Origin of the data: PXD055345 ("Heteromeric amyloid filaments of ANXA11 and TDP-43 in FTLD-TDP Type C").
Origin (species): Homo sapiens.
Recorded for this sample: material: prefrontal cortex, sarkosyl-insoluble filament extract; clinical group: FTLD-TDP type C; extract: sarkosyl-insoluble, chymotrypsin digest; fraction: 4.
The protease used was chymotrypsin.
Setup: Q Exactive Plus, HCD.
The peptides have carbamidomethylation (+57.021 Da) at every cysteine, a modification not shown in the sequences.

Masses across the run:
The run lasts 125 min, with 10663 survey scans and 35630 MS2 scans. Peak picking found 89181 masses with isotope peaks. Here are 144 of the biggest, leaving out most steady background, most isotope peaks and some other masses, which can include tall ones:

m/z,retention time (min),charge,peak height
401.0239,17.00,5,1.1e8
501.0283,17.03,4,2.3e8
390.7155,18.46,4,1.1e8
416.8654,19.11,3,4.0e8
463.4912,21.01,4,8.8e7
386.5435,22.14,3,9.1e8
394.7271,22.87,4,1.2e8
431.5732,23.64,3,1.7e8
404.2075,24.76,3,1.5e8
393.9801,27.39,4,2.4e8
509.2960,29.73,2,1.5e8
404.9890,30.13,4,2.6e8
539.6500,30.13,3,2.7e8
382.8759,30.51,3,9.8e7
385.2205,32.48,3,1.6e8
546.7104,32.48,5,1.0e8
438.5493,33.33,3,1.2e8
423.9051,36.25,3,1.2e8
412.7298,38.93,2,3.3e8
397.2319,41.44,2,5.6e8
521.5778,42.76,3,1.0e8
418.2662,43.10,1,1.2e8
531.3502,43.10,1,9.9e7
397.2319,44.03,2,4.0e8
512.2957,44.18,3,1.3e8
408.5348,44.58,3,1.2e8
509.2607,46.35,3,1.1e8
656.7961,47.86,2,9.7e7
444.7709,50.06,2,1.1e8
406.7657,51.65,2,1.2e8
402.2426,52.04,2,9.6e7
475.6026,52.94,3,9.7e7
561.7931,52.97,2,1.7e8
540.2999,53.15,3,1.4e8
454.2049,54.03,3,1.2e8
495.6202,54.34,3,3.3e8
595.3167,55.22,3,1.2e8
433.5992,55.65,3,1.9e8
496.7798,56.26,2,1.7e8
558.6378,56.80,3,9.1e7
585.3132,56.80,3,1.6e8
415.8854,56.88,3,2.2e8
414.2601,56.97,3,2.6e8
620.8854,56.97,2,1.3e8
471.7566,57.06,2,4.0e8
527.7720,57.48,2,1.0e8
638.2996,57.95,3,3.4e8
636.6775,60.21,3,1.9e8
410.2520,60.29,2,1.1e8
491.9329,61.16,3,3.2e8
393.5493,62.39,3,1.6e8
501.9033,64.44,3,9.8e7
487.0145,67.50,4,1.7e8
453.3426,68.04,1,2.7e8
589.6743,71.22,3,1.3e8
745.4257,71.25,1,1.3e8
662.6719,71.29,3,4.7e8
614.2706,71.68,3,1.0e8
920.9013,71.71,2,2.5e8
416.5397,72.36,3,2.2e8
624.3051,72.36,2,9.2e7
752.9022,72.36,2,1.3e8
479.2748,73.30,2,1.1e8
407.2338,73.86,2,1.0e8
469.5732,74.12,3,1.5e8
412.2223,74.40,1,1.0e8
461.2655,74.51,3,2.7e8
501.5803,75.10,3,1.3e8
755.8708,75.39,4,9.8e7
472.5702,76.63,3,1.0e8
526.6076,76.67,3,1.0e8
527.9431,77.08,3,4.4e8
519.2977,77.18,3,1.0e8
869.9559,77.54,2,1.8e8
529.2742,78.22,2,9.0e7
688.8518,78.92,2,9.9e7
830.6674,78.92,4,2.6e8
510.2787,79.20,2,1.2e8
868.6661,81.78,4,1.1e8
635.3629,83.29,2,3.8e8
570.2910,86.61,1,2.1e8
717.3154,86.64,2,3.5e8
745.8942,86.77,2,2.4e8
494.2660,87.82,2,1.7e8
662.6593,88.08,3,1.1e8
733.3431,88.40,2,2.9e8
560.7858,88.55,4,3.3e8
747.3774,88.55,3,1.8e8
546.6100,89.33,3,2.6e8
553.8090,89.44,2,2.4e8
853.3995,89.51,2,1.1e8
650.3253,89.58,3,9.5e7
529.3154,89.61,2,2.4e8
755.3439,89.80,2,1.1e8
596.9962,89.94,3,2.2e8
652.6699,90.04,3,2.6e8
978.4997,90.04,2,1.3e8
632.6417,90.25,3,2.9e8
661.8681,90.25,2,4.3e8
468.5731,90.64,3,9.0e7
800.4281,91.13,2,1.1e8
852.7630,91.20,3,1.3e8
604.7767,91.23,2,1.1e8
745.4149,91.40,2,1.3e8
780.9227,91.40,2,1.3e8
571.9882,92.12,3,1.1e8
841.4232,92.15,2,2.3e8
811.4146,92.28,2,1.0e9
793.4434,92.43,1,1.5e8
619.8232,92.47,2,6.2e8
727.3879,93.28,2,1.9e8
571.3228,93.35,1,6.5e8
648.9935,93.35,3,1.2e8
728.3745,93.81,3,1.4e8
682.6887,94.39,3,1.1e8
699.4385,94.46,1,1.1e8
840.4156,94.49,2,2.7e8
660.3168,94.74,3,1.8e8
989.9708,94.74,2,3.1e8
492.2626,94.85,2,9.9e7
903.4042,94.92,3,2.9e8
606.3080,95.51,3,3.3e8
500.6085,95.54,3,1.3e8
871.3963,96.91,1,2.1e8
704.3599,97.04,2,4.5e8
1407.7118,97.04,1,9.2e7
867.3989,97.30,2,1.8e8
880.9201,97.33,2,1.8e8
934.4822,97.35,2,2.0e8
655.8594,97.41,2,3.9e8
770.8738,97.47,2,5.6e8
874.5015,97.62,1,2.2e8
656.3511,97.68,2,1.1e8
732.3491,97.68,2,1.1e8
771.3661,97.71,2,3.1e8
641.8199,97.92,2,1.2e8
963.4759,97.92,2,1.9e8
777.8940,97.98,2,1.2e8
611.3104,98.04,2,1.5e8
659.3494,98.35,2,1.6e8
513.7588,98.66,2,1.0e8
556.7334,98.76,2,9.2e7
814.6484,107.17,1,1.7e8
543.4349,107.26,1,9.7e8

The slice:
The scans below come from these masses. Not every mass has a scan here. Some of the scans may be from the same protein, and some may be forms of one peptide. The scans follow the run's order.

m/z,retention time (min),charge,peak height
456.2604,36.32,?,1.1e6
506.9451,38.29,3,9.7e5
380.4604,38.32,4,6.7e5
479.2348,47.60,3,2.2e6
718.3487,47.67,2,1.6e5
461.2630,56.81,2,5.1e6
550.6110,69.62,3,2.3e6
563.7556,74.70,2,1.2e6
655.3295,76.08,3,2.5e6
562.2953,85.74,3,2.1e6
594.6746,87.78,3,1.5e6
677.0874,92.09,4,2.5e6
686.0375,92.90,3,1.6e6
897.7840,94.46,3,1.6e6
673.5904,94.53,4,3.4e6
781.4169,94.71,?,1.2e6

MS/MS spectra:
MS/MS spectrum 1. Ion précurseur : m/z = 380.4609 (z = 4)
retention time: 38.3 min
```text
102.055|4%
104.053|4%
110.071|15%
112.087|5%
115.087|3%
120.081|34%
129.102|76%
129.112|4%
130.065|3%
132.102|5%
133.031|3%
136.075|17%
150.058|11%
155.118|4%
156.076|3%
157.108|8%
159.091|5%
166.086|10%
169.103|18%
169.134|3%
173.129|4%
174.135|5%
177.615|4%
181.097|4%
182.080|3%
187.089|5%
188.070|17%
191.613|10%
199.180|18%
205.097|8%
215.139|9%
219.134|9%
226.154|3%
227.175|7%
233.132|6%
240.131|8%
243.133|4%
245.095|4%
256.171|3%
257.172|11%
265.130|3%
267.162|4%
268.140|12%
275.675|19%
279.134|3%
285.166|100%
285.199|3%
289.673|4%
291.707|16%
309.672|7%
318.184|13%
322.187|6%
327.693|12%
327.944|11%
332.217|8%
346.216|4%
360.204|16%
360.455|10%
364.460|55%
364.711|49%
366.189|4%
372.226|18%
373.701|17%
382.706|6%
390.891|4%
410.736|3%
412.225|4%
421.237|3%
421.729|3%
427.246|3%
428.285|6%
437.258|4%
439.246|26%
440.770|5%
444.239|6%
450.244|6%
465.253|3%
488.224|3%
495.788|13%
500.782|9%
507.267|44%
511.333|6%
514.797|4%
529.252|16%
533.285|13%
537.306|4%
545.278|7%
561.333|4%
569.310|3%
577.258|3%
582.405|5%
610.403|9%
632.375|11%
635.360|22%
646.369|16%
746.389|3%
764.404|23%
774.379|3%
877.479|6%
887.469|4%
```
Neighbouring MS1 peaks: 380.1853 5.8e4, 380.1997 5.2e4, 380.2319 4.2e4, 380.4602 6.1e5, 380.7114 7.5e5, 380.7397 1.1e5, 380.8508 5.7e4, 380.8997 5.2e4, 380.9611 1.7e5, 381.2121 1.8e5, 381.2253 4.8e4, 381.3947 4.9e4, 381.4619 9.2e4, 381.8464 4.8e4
Interpreted peaks: 166.086 [y1 +F]; 322.187 [y2 +R]; 450.244 [y3 +Q]; 507.267 [y4 +G]; 635.360 [y5 +K]; 318.184 [y5 2+]; 764.404 [y6 +E]; 382.706 [y6 2+]; 877.479 [y7 +L]; 439.246 [y7 2+]; 495.788 [y8 2+ +I]; 569.310 [y9 2+ +M[Oxidation]]; 412.225 [y10 3+ +P]; 285.166 [b2 +RQ]; 191.613 [b3 2+ +P]; 529.252 [b4 +M[Oxidation]]; 265.130 [b4 2+]; 309.672 [y5-NH3 2+]; 746.389 [y6-H2O]; 373.701 [y6-H2O 2+]; 537.306 [y9-CH4SO 2+]; 268.140 [b2-NH3]; 465.253 [b4-CH4SO]; 129.112 [a1]; 257.172 [a2]; 364.460 [p-CH4SO 4+]; 102.055 [Imm-E]; 104.053 [Imm-M]; 112.087 [Imm-R-NH3]; 120.081 [Imm-F]; 364.711 [p-CH4SO 4+ iso1]
Best match: RQPM[Oxidation]ILEKGQRF
Chance of being right: 99%

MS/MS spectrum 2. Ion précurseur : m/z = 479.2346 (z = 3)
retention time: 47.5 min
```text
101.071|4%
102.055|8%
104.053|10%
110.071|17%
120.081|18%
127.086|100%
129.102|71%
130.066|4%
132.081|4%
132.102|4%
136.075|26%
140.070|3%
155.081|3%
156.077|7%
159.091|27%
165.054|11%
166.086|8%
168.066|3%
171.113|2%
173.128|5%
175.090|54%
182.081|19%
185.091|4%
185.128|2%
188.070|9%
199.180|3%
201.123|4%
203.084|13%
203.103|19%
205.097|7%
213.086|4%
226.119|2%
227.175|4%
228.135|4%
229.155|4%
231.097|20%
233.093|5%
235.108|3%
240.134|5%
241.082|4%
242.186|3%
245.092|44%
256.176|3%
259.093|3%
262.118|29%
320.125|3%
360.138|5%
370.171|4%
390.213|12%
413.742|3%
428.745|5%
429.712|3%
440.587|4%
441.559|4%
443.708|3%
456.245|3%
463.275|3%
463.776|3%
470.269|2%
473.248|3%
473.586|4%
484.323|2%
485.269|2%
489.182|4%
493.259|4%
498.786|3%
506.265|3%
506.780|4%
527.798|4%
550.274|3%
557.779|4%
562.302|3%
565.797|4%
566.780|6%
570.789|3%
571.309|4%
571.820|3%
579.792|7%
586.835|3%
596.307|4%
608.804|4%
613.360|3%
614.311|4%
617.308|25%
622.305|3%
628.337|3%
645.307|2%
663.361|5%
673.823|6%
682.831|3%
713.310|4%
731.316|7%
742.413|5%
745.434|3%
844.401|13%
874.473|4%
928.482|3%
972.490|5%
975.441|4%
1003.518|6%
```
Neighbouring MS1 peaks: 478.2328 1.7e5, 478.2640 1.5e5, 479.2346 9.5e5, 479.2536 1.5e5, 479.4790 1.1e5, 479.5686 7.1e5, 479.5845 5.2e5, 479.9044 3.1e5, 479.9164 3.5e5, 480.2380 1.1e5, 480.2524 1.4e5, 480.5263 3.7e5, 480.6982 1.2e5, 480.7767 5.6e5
Interpreted peaks: 262.118 [y2 +WG]; 390.213 [y3 +K]; 745.434 [y6 +KNI]; 874.473 [y7 +E]; 1003.518 [y8 +E]; 566.780 [y9 2+ +E]; 617.308 [y10 2+ +T]; 682.831 [y11 2+ +M]; 203.084 [b2 +AM]; 493.259 [y8-H2O 2+]; 557.779 [y9-H2O 2+]; 673.823 [y11-H2O 2+]; 175.090 [a2]; 360.138 [internal TEE]; 484.323 [internal KNIK]; 485.269 [internal EKNI]; 489.182 [internal TEEE]; 102.055 [Imm-E]; 104.053 [Imm-M]; 159.091 [Imm-W]
Best match: AMTEEEKNIKWG
Chance of being right: 99%

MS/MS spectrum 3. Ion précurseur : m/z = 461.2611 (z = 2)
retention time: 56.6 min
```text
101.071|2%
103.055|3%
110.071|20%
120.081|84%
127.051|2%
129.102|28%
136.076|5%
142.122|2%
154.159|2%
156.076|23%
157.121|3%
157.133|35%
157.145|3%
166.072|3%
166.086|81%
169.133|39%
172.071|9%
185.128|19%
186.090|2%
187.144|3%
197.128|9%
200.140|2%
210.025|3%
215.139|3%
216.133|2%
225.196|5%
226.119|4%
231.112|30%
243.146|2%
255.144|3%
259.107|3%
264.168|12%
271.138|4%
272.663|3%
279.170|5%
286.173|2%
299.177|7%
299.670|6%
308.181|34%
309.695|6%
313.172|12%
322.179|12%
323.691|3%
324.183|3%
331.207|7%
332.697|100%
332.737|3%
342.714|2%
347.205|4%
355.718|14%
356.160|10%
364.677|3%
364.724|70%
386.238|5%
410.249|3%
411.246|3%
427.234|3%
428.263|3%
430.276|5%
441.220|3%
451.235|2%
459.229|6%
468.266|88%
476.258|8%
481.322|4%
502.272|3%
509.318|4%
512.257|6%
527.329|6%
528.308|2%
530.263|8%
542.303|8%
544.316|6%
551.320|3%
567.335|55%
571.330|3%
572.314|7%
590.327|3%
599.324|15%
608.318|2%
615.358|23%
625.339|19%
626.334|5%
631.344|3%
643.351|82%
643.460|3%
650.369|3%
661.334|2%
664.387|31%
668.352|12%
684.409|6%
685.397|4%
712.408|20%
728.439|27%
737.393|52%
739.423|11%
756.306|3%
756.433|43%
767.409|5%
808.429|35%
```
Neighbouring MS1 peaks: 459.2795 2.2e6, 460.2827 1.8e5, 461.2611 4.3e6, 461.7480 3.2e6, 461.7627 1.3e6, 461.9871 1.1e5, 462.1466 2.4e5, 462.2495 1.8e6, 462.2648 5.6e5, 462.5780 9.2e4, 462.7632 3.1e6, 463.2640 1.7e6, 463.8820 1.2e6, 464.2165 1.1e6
Interpreted peaks: 166.086 [y1 +F]; 279.170 [y2 +L]; 737.393 [y6]; 808.429 [y7 +A]; 185.128 [b2 +LA]; 428.263 [b4 +SR]; 542.303 [b5 +N]; 643.351 [b6 +T]; 322.179 [b6 2+]; 756.433 [b7 +L]; 410.249 [b4-H2O]; 625.339 [b6-H2O]; 313.172 [b6-H2O 2+]; 157.133 [a2]; 615.358 [a6]; 728.439 [a7]; 459.229 [internal SRNT]; 120.081 [Imm-F]
Best match: LASRNTLF
Chance of being right: 99%

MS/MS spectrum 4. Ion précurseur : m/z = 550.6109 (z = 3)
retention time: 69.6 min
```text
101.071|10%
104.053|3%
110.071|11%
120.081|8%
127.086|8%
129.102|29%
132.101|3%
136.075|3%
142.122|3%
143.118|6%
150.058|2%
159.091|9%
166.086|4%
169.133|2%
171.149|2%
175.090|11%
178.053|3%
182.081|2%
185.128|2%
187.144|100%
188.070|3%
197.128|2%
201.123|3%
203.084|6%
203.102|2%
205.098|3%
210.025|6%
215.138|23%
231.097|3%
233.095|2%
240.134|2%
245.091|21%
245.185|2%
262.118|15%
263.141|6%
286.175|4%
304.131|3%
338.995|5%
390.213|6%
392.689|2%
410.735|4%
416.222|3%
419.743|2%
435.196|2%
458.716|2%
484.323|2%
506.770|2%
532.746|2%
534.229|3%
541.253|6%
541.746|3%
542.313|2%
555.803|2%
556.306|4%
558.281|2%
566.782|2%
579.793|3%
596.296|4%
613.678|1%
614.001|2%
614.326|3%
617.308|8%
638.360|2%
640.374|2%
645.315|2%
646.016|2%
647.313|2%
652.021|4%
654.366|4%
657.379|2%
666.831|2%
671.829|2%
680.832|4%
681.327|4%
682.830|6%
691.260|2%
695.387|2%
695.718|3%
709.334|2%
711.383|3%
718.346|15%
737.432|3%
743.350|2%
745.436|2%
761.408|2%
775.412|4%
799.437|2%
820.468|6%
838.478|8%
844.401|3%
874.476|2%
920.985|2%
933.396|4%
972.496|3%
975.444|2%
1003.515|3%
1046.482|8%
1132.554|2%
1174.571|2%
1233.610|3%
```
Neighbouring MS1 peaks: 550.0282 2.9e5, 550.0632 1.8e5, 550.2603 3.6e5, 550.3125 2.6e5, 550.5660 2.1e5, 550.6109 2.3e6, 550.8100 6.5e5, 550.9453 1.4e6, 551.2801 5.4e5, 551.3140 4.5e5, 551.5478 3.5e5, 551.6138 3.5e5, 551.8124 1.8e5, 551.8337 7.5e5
Against scan 2, this peptide measures about 214.13 Da heavier. Recurring here: that scan's y2, y3, y6, y7, y8, y9 2+, y10 2+ and y11 2+.
Interpreted peaks: 262.118 [y2 +WG]; 390.213 [y3 +K]; 745.436 [y6 +KNI]; 874.476 [y7 +E]; 1003.515 [y8 +E]; 1132.554 [y9 +E]; 566.782 [y9 2+]; 1233.610 [y10 +T]; 617.308 [y10 2+]; 682.830 [y11 2+ +M]; 718.346 [y12 2+ +A]; 215.138 [b2 +TL]; 286.175 [b3 +A]; 647.313 [b6 +MTE]; 709.334 [y12-H2O 2+]; 197.128 [b2-H2O]; 187.144 [a2]; 304.131 [internal AMT]; 484.323 [internal KNIK]; 104.053 [Imm-M]; 159.091 [Imm-W]
Best match: TLAMTEEEKNIKWG
Chance of being right: 99%

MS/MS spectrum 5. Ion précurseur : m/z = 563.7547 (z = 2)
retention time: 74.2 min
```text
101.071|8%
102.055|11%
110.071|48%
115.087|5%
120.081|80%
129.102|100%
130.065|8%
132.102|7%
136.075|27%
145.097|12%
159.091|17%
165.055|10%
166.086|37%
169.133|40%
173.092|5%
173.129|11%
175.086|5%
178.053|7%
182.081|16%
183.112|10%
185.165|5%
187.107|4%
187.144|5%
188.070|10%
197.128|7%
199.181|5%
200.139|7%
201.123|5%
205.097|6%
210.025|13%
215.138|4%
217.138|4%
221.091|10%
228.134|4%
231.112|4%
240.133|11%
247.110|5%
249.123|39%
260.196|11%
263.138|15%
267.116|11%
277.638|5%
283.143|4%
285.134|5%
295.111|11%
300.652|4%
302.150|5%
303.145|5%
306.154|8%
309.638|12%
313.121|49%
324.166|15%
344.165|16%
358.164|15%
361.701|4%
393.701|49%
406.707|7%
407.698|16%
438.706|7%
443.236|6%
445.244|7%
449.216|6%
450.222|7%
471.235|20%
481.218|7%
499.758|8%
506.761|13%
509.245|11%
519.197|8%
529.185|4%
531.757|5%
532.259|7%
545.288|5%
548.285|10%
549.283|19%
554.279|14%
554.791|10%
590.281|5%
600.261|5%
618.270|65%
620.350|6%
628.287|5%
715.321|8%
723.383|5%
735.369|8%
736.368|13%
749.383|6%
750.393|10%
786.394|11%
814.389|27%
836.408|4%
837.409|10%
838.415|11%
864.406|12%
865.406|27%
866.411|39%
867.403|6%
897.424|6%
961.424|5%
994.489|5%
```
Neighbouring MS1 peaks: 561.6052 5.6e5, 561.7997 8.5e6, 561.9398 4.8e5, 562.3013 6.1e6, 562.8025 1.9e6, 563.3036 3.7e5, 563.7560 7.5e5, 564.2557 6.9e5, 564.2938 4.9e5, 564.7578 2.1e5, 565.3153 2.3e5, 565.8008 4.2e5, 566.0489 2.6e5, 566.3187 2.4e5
Interpreted peaks: 166.086 [y1 +F]; 313.121 [y2 +M[Oxidation]]; 509.245 [y4 +PV]; 187.107 [b2 +VS]; 324.166 [b3 +H]; 471.235 [b4 +F]; 618.270 [b5 +M[Oxidation]]; 309.638 [b5 2+]; 715.321 [b6 +P]; 358.164 [b6 2+]; 814.389 [b7 +V]; 407.698 [b7 2+]; 961.424 [b8 +M[Oxidation]]; 481.218 [b8 2+]; 249.123 [y2-CH4SO]; 295.111 [y2-H2O]; 445.244 [y4-CH4SO]; 306.154 [b3-H2O]; 600.261 [b5-H2O]; 750.393 [b7-CH4SO]; 897.424 [b8-CH4SO]; 443.236 [a4]; 786.394 [a7]; 531.757 [p-CH4SO 2+]; 344.165 [internal M[Oxidation]PV]; 519.197 [internal SHFM[Oxidation]]; 110.071 [Imm-H]; 120.081 [Imm-F]; 532.259 [p-CH4SO 2+ iso1]
Best match: VSHFM[Oxidation]PVM[Oxidation]F
Chance of being right: 99%

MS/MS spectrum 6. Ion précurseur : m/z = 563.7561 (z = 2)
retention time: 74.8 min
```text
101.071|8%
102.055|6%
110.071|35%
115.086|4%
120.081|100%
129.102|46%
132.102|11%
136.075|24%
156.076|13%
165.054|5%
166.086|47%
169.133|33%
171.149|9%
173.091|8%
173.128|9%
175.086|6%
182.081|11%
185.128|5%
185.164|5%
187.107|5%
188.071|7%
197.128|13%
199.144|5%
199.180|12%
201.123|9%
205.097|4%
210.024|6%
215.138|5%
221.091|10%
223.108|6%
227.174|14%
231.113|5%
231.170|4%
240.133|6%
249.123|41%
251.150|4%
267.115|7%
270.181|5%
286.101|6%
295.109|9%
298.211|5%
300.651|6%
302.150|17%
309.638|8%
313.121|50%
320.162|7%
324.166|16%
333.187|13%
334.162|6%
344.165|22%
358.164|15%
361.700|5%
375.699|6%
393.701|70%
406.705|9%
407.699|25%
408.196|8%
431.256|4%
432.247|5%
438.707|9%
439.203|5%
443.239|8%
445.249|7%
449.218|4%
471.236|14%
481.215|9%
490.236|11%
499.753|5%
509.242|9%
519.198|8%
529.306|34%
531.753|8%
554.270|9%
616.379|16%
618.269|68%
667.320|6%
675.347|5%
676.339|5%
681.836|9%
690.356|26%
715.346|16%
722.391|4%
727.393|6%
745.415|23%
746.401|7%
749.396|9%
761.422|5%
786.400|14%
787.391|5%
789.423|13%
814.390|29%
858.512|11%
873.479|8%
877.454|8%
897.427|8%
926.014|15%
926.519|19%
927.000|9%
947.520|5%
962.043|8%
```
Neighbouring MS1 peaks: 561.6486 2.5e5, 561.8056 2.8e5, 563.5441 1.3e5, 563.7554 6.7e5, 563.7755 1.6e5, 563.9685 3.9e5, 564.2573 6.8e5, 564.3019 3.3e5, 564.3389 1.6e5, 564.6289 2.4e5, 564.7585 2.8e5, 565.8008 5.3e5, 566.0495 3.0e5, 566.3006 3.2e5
The same precursor as scan 5. Shared peaks include that scan's b5 2+, b6 2+, b7, b7 2+, b8 2+, y1, y2 and y4.
Interpreted peaks: 166.086 [y1 +F]; 313.121 [y2 +M[Oxidation]]; 509.242 [y4 +PV]; 187.107 [b2 +VS]; 324.166 [b3 +H]; 471.236 [b4 +F]; 618.269 [b5 +M[Oxidation]]; 309.638 [b5 2+]; 358.164 [b6 2+ +P]; 814.390 [b7 +V]; 407.699 [b7 2+]; 481.215 [b8 2+ +M[Oxidation]]; 249.123 [y2-CH4SO]; 295.109 [y2-H2O]; 554.270 [b5-CH4SO]; 897.427 [b8-CH4SO]; 443.239 [a4]; 786.400 [a7]; 531.753 [p-CH4SO 2+]; 344.165 [internal M[Oxidation]PV]; 519.198 [internal SHFM[Oxidation]]; 110.071 [Imm-H]; 120.081 [Imm-F]
Best match: VSHFM[Oxidation]PVM[Oxidation]F
Chance of being right: 99%

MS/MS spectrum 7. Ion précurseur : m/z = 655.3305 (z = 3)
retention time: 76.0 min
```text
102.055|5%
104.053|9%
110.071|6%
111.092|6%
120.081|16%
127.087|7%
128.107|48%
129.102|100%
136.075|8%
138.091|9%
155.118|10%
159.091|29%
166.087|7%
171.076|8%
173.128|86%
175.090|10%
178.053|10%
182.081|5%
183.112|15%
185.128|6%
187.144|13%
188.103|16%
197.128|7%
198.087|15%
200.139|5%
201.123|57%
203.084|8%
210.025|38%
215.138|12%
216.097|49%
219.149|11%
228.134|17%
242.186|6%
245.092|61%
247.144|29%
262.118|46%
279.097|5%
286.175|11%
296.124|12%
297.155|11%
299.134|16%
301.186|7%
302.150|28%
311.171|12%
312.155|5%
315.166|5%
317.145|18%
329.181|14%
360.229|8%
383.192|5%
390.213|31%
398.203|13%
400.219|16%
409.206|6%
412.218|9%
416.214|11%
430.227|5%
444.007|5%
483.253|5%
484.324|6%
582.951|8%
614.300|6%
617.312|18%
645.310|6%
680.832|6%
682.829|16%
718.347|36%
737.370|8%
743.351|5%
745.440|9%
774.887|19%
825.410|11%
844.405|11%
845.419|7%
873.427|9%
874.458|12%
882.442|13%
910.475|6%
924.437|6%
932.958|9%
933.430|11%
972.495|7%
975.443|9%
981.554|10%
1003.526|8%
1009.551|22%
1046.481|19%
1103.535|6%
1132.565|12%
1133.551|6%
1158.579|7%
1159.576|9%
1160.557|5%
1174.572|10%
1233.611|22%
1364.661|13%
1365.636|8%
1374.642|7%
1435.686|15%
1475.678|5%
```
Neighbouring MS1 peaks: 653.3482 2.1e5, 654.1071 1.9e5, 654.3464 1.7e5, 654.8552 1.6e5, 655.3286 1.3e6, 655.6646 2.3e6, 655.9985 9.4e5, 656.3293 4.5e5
Relative to scan 4, the neutral mass is about 314.16 Da heavier. Shared peaks include that scan's y3, y6, y8, y9, y10, y10 2+, y11 2+ and y12 2+.
Interpreted peaks: 262.118 [y2 +WG]; 390.213 [y3 +K]; 745.440 [y6 +KNI]; 1003.526 [y8 +EE]; 1132.565 [y9 +E]; 1233.611 [y10 +T]; 617.312 [y10 2+]; 1364.661 [y11 +M]; 682.829 [y11 2+]; 1435.686 [y12 +A]; 718.347 [y12 2+]; 774.887 [y13 2+ +L]; 825.410 [y14 2+ +T]; 882.442 [y15 2+ +N]; 932.958 [y16 2+ +T]; 201.123 [b2 +VT]; 315.166 [b3 +N]; 416.214 [b4 +T]; 873.427 [y15-H2O 2+]; 924.437 [y16-NH3 2+]; 183.112 [b2-H2O]; 297.155 [b3-H2O]; 398.203 [b4-H2O]; 173.128 [a2]; 286.175 [internal TLA]; 299.134 [internal TNT-H2O]; 311.171 [internal NTL-H2O]; 317.145 [internal TNT]; 329.181 [internal NTL]; 400.219 [internal NTLA]; 430.227 [internal TNTL]; 484.324 [internal KNIK]; 102.055 [Imm-E]; 104.053 [Imm-M]; 159.091 [Imm-W]
Best match: VTNTLAMTEEEKNIKWG
Chance of being right: 99%

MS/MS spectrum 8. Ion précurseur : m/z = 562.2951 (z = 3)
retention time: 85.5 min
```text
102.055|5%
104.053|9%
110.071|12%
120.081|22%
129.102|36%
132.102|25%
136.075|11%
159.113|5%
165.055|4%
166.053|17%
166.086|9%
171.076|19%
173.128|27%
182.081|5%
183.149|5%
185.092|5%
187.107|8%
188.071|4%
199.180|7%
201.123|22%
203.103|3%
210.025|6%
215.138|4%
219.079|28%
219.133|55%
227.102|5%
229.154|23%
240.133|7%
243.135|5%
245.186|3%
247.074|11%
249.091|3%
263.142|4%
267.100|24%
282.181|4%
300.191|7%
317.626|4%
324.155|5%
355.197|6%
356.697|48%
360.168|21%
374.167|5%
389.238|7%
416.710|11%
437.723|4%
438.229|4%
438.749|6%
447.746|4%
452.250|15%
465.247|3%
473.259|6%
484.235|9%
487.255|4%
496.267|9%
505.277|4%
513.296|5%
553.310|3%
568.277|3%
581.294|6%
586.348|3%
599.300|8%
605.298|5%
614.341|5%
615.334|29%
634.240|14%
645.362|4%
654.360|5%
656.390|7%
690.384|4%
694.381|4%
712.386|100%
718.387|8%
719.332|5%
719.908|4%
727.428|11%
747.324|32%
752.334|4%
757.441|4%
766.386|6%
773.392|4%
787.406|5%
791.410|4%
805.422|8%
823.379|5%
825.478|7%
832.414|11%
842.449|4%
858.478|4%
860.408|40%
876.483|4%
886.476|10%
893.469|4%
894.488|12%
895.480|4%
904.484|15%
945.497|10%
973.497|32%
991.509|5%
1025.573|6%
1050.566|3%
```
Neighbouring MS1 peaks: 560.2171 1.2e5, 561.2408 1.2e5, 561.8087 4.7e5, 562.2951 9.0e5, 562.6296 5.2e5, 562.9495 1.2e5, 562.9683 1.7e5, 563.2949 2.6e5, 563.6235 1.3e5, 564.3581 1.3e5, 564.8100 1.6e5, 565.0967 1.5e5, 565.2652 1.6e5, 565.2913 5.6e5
Interpreted peaks: 132.102 [y1 +L]; 389.238 [y3 +KE]; 615.334 [y5 +PE]; 712.386 [y6 +P]; 356.697 [y6 2+]; 825.478 [y7 +L]; 719.908 [y12 2+]; 247.074 [b2 +DM]; 634.240 [b5 +ACR]; 317.626 [b5 2+]; 747.324 [b6 +I]; 374.167 [b6 2+]; 860.408 [b7 +I]; 973.497 [b8 +L]; 487.255 [b8 2+]; 243.135 [y2-H2O]; 694.381 [y6-H2O]; 219.079 [a2]; 719.332 [a6]; 832.414 [a7]; 945.497 [a8]; 324.155 [internal PPE]; 355.197 [internal PEK]; 452.250 [internal PPEK]; 581.294 [internal PPEKE]; 102.055 [Imm-E]; 104.053 [Imm-M]
Best match: DMACRIILPPEKEL
Chance of being right: 99%

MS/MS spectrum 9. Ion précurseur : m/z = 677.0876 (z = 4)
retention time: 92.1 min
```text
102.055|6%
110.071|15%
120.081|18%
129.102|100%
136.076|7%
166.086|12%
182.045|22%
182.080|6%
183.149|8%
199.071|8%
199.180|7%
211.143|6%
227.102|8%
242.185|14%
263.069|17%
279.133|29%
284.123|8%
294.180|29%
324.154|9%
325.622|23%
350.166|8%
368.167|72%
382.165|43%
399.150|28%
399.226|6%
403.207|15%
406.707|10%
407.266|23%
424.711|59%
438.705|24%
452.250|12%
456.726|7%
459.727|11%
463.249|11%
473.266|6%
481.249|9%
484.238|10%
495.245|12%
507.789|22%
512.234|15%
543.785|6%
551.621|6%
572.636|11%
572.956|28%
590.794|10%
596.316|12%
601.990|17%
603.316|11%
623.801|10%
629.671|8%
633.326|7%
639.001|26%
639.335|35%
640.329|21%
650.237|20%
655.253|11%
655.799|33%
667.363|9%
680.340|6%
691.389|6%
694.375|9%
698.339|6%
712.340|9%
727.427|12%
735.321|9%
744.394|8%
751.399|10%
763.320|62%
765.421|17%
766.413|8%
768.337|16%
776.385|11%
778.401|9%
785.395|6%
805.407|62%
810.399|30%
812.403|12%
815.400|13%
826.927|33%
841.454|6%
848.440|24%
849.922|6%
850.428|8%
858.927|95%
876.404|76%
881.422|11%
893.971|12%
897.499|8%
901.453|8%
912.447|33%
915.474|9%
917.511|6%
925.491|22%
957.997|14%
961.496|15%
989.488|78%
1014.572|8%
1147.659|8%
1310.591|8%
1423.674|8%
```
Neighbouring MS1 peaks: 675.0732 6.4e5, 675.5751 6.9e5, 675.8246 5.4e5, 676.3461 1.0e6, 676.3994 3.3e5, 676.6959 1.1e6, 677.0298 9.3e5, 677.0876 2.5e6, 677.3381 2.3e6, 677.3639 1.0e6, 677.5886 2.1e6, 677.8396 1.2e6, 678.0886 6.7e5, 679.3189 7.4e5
Interpreted peaks: 166.086 [y1 +F]; 294.180 [y2 +K]; 407.266 [y3 +L]; 805.407 [y7]; 403.207 [y7 2+]; 810.399 [y14 2+]; 858.927 [y15 2+ +P]; 572.956 [y15 3+]; 915.474 [y16 2+ +L]; 263.069 [b2 +DM[Oxidation]]; 650.237 [b5 +ACR]; 325.622 [b5 2+]; 763.320 [b6 +I]; 382.165 [b6 2+]; 876.404 [b7 +I]; 438.705 [b7 2+]; 989.488 [b8 +L]; 495.245 [b8 2+]; 785.395 [b13 2+]; 633.326 [y5-H2O]; 778.401 [y14-CH4SO 2+]; 826.927 [y15-CH4SO 2+]; 849.922 [y15-H2O 2+]; 199.071 [b2-CH4SO]; 812.403 [b7-CH4SO]; 925.491 [b8-CH4SO]; 776.385 [b13-H2O 2+]; 735.321 [a6]; 961.496 [a8]; 284.123 [internal PGE]; 324.154 [internal PPE]; 399.150 [internal PGED]; 452.250 [internal PPEK]; 484.238 [internal PEKE]; 512.234 [internal PGEDL]; 640.329 [internal PGEDLK]; 694.375 [internal PPEKEL]; 102.055 [Imm-E]; 120.081 [Imm-F]; 850.428 [y15-H2O 2+ iso1]
Best match: DM[Oxidation]ACRIILPPEKELAM[Oxidation]PGEDLKF
Chance of being right: 99%

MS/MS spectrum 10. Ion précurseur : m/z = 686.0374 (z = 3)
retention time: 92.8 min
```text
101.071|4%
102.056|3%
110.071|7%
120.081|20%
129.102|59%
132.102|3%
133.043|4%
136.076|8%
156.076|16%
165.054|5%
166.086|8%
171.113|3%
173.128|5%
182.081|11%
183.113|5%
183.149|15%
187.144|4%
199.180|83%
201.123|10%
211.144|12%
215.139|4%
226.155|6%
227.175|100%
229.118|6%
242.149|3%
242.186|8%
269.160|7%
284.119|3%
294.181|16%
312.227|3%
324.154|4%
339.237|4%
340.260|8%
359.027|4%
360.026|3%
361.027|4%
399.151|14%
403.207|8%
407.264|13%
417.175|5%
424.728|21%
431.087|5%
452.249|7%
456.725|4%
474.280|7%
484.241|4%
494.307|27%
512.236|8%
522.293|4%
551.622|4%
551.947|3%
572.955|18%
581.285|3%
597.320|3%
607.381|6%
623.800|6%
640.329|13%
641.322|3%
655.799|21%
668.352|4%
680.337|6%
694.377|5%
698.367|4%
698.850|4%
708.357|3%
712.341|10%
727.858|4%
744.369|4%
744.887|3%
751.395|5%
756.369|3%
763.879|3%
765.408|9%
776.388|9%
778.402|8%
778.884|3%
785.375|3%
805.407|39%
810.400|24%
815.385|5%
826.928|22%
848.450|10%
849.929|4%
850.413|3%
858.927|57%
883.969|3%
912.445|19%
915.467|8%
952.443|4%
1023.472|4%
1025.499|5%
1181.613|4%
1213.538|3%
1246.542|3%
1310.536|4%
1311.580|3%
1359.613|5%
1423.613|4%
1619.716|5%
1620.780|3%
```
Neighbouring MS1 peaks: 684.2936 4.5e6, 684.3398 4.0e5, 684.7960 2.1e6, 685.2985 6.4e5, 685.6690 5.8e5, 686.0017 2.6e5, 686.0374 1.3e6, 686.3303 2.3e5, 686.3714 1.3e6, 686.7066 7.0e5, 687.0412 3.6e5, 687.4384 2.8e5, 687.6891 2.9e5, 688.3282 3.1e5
Relative to scan 9, the neutral mass is about 649.23 Da lighter. Recurring here: that scan's y2, y3, y7, y7 2+, y14 2+, y15 2+, y15 3+ and y16 2+. Shifted by that mass: that scan's b7 to 227.175 (b2 here), b8 to 340.260 (b3 here).
Interpreted peaks: 166.086 [y1 +F]; 294.181 [y2 +K]; 407.264 [y3 +L]; 522.293 [y4 +D]; 708.357 [y6 +GE]; 805.407 [y7 +P]; 403.207 [y7 2+]; 952.443 [y8 +M[Oxidation]]; 1023.472 [y9 +A]; 810.400 [y14 2+]; 858.927 [y15 2+ +P]; 572.955 [y15 3+]; 915.467 [y16 2+ +L]; 227.175 [b2 +II]; 340.260 [b3 +L]; 778.402 [y14-CH4SO 2+]; 826.928 [y15-CH4SO 2+]; 849.929 [y15-H2O 2+]; 850.413 [y15-NH3 2+]; 199.180 [a2]; 183.149 [internal LP-CO]; 201.123 [internal DL-CO]; 211.144 [internal LP]; 229.118 [internal DL]; 242.186 [internal LK]; 324.154 [internal PPE]; 399.151 [internal PGED]; 452.249 [internal PPEK]; 484.241 [internal PEKE]; 512.236 [internal PGEDL]; 597.320 [internal PEKEL]; 640.329 [internal PGEDLK]; 694.377 [internal PPEKEL]; 102.056 [Imm-E]; 120.081 [Imm-F]
Best match: IILPPEKELAM[Oxidation]PGEDLKF
Chance of being right: 99%

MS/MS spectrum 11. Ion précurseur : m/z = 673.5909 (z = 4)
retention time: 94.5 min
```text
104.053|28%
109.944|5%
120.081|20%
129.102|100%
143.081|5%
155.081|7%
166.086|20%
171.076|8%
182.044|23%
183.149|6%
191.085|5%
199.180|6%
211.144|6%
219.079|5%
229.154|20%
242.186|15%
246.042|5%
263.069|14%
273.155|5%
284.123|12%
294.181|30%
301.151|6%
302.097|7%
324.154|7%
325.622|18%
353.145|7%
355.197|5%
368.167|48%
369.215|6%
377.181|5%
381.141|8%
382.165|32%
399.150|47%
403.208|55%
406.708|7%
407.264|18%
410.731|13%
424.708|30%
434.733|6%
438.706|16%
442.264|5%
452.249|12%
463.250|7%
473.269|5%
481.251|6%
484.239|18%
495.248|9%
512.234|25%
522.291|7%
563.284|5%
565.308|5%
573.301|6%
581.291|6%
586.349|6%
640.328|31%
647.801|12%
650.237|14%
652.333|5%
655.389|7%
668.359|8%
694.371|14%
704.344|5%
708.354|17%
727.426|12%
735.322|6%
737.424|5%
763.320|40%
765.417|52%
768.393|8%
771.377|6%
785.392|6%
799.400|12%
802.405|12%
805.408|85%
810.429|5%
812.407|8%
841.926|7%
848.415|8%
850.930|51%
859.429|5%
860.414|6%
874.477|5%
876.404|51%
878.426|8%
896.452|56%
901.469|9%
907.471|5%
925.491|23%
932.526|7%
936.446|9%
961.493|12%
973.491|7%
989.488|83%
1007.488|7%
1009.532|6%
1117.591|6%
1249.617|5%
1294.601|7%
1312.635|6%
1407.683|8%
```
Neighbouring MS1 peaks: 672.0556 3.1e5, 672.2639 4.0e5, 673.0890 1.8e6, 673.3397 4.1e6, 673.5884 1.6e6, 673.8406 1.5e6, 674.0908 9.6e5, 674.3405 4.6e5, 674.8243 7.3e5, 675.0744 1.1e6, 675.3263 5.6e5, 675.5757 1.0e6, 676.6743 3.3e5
Interpreted peaks: 166.086 [y1 +F]; 294.181 [y2 +K]; 407.264 [y3 +L]; 522.291 [y4 +D]; 708.354 [y6 +GE]; 805.408 [y7 +P]; 403.208 [y7 2+]; 936.446 [y8 +M]; 1007.488 [y9 +A]; 1249.617 [y11 +EL]; 802.405 [y14 2+ +PEK]; 850.930 [y15 2+ +P]; 907.471 [y16 2+ +L]; 263.069 [b2 +DM[Oxidation]]; 650.237 [b5 +ACR]; 325.622 [b5 2+]; 763.320 [b6 +I]; 382.165 [b6 2+]; 876.404 [b7 +I]; 438.706 [b7 2+]; 989.488 [b8 +L]; 495.248 [b8 2+]; 1312.635 [b11 +PPE]; 785.392 [b13 2+ +KE]; 841.926 [b14 2+ +L]; 812.407 [b7-CH4SO]; 925.491 [b8-CH4SO]; 735.322 [a6]; 848.415 [a7]; 961.493 [a8]; 155.081 [internal PG]; 183.149 [internal LP-CO]; 191.085 [internal M[Oxidation]A-CO]; 211.144 [internal LP]; 219.079 [internal M[Oxidation]A]; 242.186 [internal LK]; 284.123 [internal PGE]; 302.097 [internal GED]; 324.154 [internal PPE]; 355.197 [internal PEK]; 399.150 [internal PGED]; 442.264 [internal KELA]; 452.249 [internal PPEK]; 484.239 [internal PEKE]; 512.234 [internal PGEDL]; 581.291 [internal PPEKE]; 640.328 [internal PGEDLK]; 668.359 [internal PEKELA]; 694.371 [internal PPEKEL]; 104.053 [Imm-M]; 120.081 [Imm-F]
Best match: DM[Oxidation]ACRIILPPEKELAMPGEDLKF with an M+2 precursor
Chance of being right: 99%

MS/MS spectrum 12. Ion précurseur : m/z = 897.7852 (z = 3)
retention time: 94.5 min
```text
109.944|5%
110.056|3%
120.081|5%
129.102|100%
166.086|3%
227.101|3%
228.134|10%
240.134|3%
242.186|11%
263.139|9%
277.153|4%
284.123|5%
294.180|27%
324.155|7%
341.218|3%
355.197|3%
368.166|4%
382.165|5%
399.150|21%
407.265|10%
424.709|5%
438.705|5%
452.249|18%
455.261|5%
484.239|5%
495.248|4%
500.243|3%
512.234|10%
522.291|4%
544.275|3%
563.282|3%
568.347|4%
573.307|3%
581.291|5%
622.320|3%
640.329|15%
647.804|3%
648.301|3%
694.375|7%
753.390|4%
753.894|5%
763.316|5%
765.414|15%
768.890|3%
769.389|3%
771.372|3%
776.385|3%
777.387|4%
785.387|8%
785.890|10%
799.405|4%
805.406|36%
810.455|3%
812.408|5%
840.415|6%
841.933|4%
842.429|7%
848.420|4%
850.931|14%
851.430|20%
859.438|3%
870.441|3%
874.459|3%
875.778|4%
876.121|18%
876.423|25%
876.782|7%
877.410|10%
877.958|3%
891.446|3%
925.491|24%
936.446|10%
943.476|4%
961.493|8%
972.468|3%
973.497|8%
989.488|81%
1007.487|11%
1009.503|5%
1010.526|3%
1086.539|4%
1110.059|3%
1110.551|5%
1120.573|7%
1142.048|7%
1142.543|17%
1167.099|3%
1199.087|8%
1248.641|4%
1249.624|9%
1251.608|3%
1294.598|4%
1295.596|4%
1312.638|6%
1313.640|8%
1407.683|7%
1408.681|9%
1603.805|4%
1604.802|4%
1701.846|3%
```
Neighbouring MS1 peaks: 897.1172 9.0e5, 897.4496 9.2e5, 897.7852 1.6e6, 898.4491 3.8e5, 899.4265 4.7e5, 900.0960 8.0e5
Interpreted peaks: 166.086 [y1 +F]; 294.180 [y2 +K]; 407.265 [y3 +L]; 522.291 [y4 +D]; 805.406 [y7 +PGE]; 936.446 [y8 +M]; 1007.487 [y9 +A]; 1120.573 [y10 +L]; 1249.624 [y11 +E]; 1603.805 [y14 +PEK]; 850.931 [y15 2+ +P]; 763.316 [b6]; 382.165 [b6 2+]; 438.705 [b7 2+ +I]; 989.488 [b8 +L]; 495.248 [b8 2+]; 1086.539 [b9 +P]; 1312.638 [b11 +PE]; 785.387 [b13 2+ +KE]; 841.933 [b14 2+ +L]; 1142.048 [b20 2+]; 277.153 [y2-NH3]; 842.429 [y15-NH3 2+]; 812.408 [b7-CH4SO]; 925.491 [b8-CH4SO]; 972.468 [b8-NH3]; 1248.641 [b11-CH4SO]; 1295.596 [b11-NH3]; 648.301 [b11-NH3 2+]; 776.385 [b13-H2O 2+]; 961.493 [a8]; 891.446 [p-NH3 3+]; 284.123 [internal PGE]; 324.155 [internal PPE]; 355.197 [internal PEK]; 399.150 [internal PGED]; 452.249 [internal PPEK]; 484.239 [internal PEKE]; 512.234 [internal PGEDL]; 581.291 [internal PPEKE]; 640.329 [internal PGEDLK]; 694.375 [internal PPEKEL]; 120.081 [Imm-F]; 785.890 [b13 2+ iso1]; 851.430 [y15 2+ iso1]; 1142.543 [b20 2+ iso1]; 1313.640 [b11 iso1]; 1604.802 [y14 iso1]
Best match: DM[Oxidation]ACRIILPPEKELAMPGEDLKF with an M+2 precursor
Chance of being right: 99%

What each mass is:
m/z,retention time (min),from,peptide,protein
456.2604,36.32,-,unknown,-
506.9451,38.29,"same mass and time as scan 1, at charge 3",RQPM[Oxidation]ILEKGQRF,TUFM
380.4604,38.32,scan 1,RQPM[Oxidation]ILEKGQRF,TUFM
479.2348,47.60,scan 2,AMTEEEKNIKWG,TUFM
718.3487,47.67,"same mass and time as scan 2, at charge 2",AMTEEEKNIKWG,TUFM
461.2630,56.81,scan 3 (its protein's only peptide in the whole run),LASRNTLF,SNAP91 (or a close relative) (rests on one peptide)
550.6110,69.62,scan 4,TLAMTEEEKNIKWG,TUFM
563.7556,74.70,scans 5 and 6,VSHFM[Oxidation]PVM[Oxidation]F,TUFM
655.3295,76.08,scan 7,VTNTLAMTEEEKNIKWG,TUFM
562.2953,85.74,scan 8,DMACRIILPPEKEL,TUFM
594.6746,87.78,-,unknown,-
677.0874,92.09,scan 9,DM[Oxidation]ACRIILPPEKELAM[Oxidation]PGEDLKF,TUFM
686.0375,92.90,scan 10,IILPPEKELAM[Oxidation]PGEDLKF,TUFM
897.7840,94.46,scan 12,DM[Oxidation]ACRIILPPEKELAMPGEDLKF with an M+2 precursor,TUFM
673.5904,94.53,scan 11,DM[Oxidation]ACRIILPPEKELAMPGEDLKF with an M+2 precursor,TUFM
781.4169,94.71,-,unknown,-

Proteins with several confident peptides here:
- Scans 1, 2, 4, 5, 6, 7, 8, 9, 10, 11 and 12: 8 peptides of Elongation factor Tu, mitochondrial (TUFM, P49411). These scans cover residues 374-382, 387-409, 414-425 and 439-455 of its 455 residues.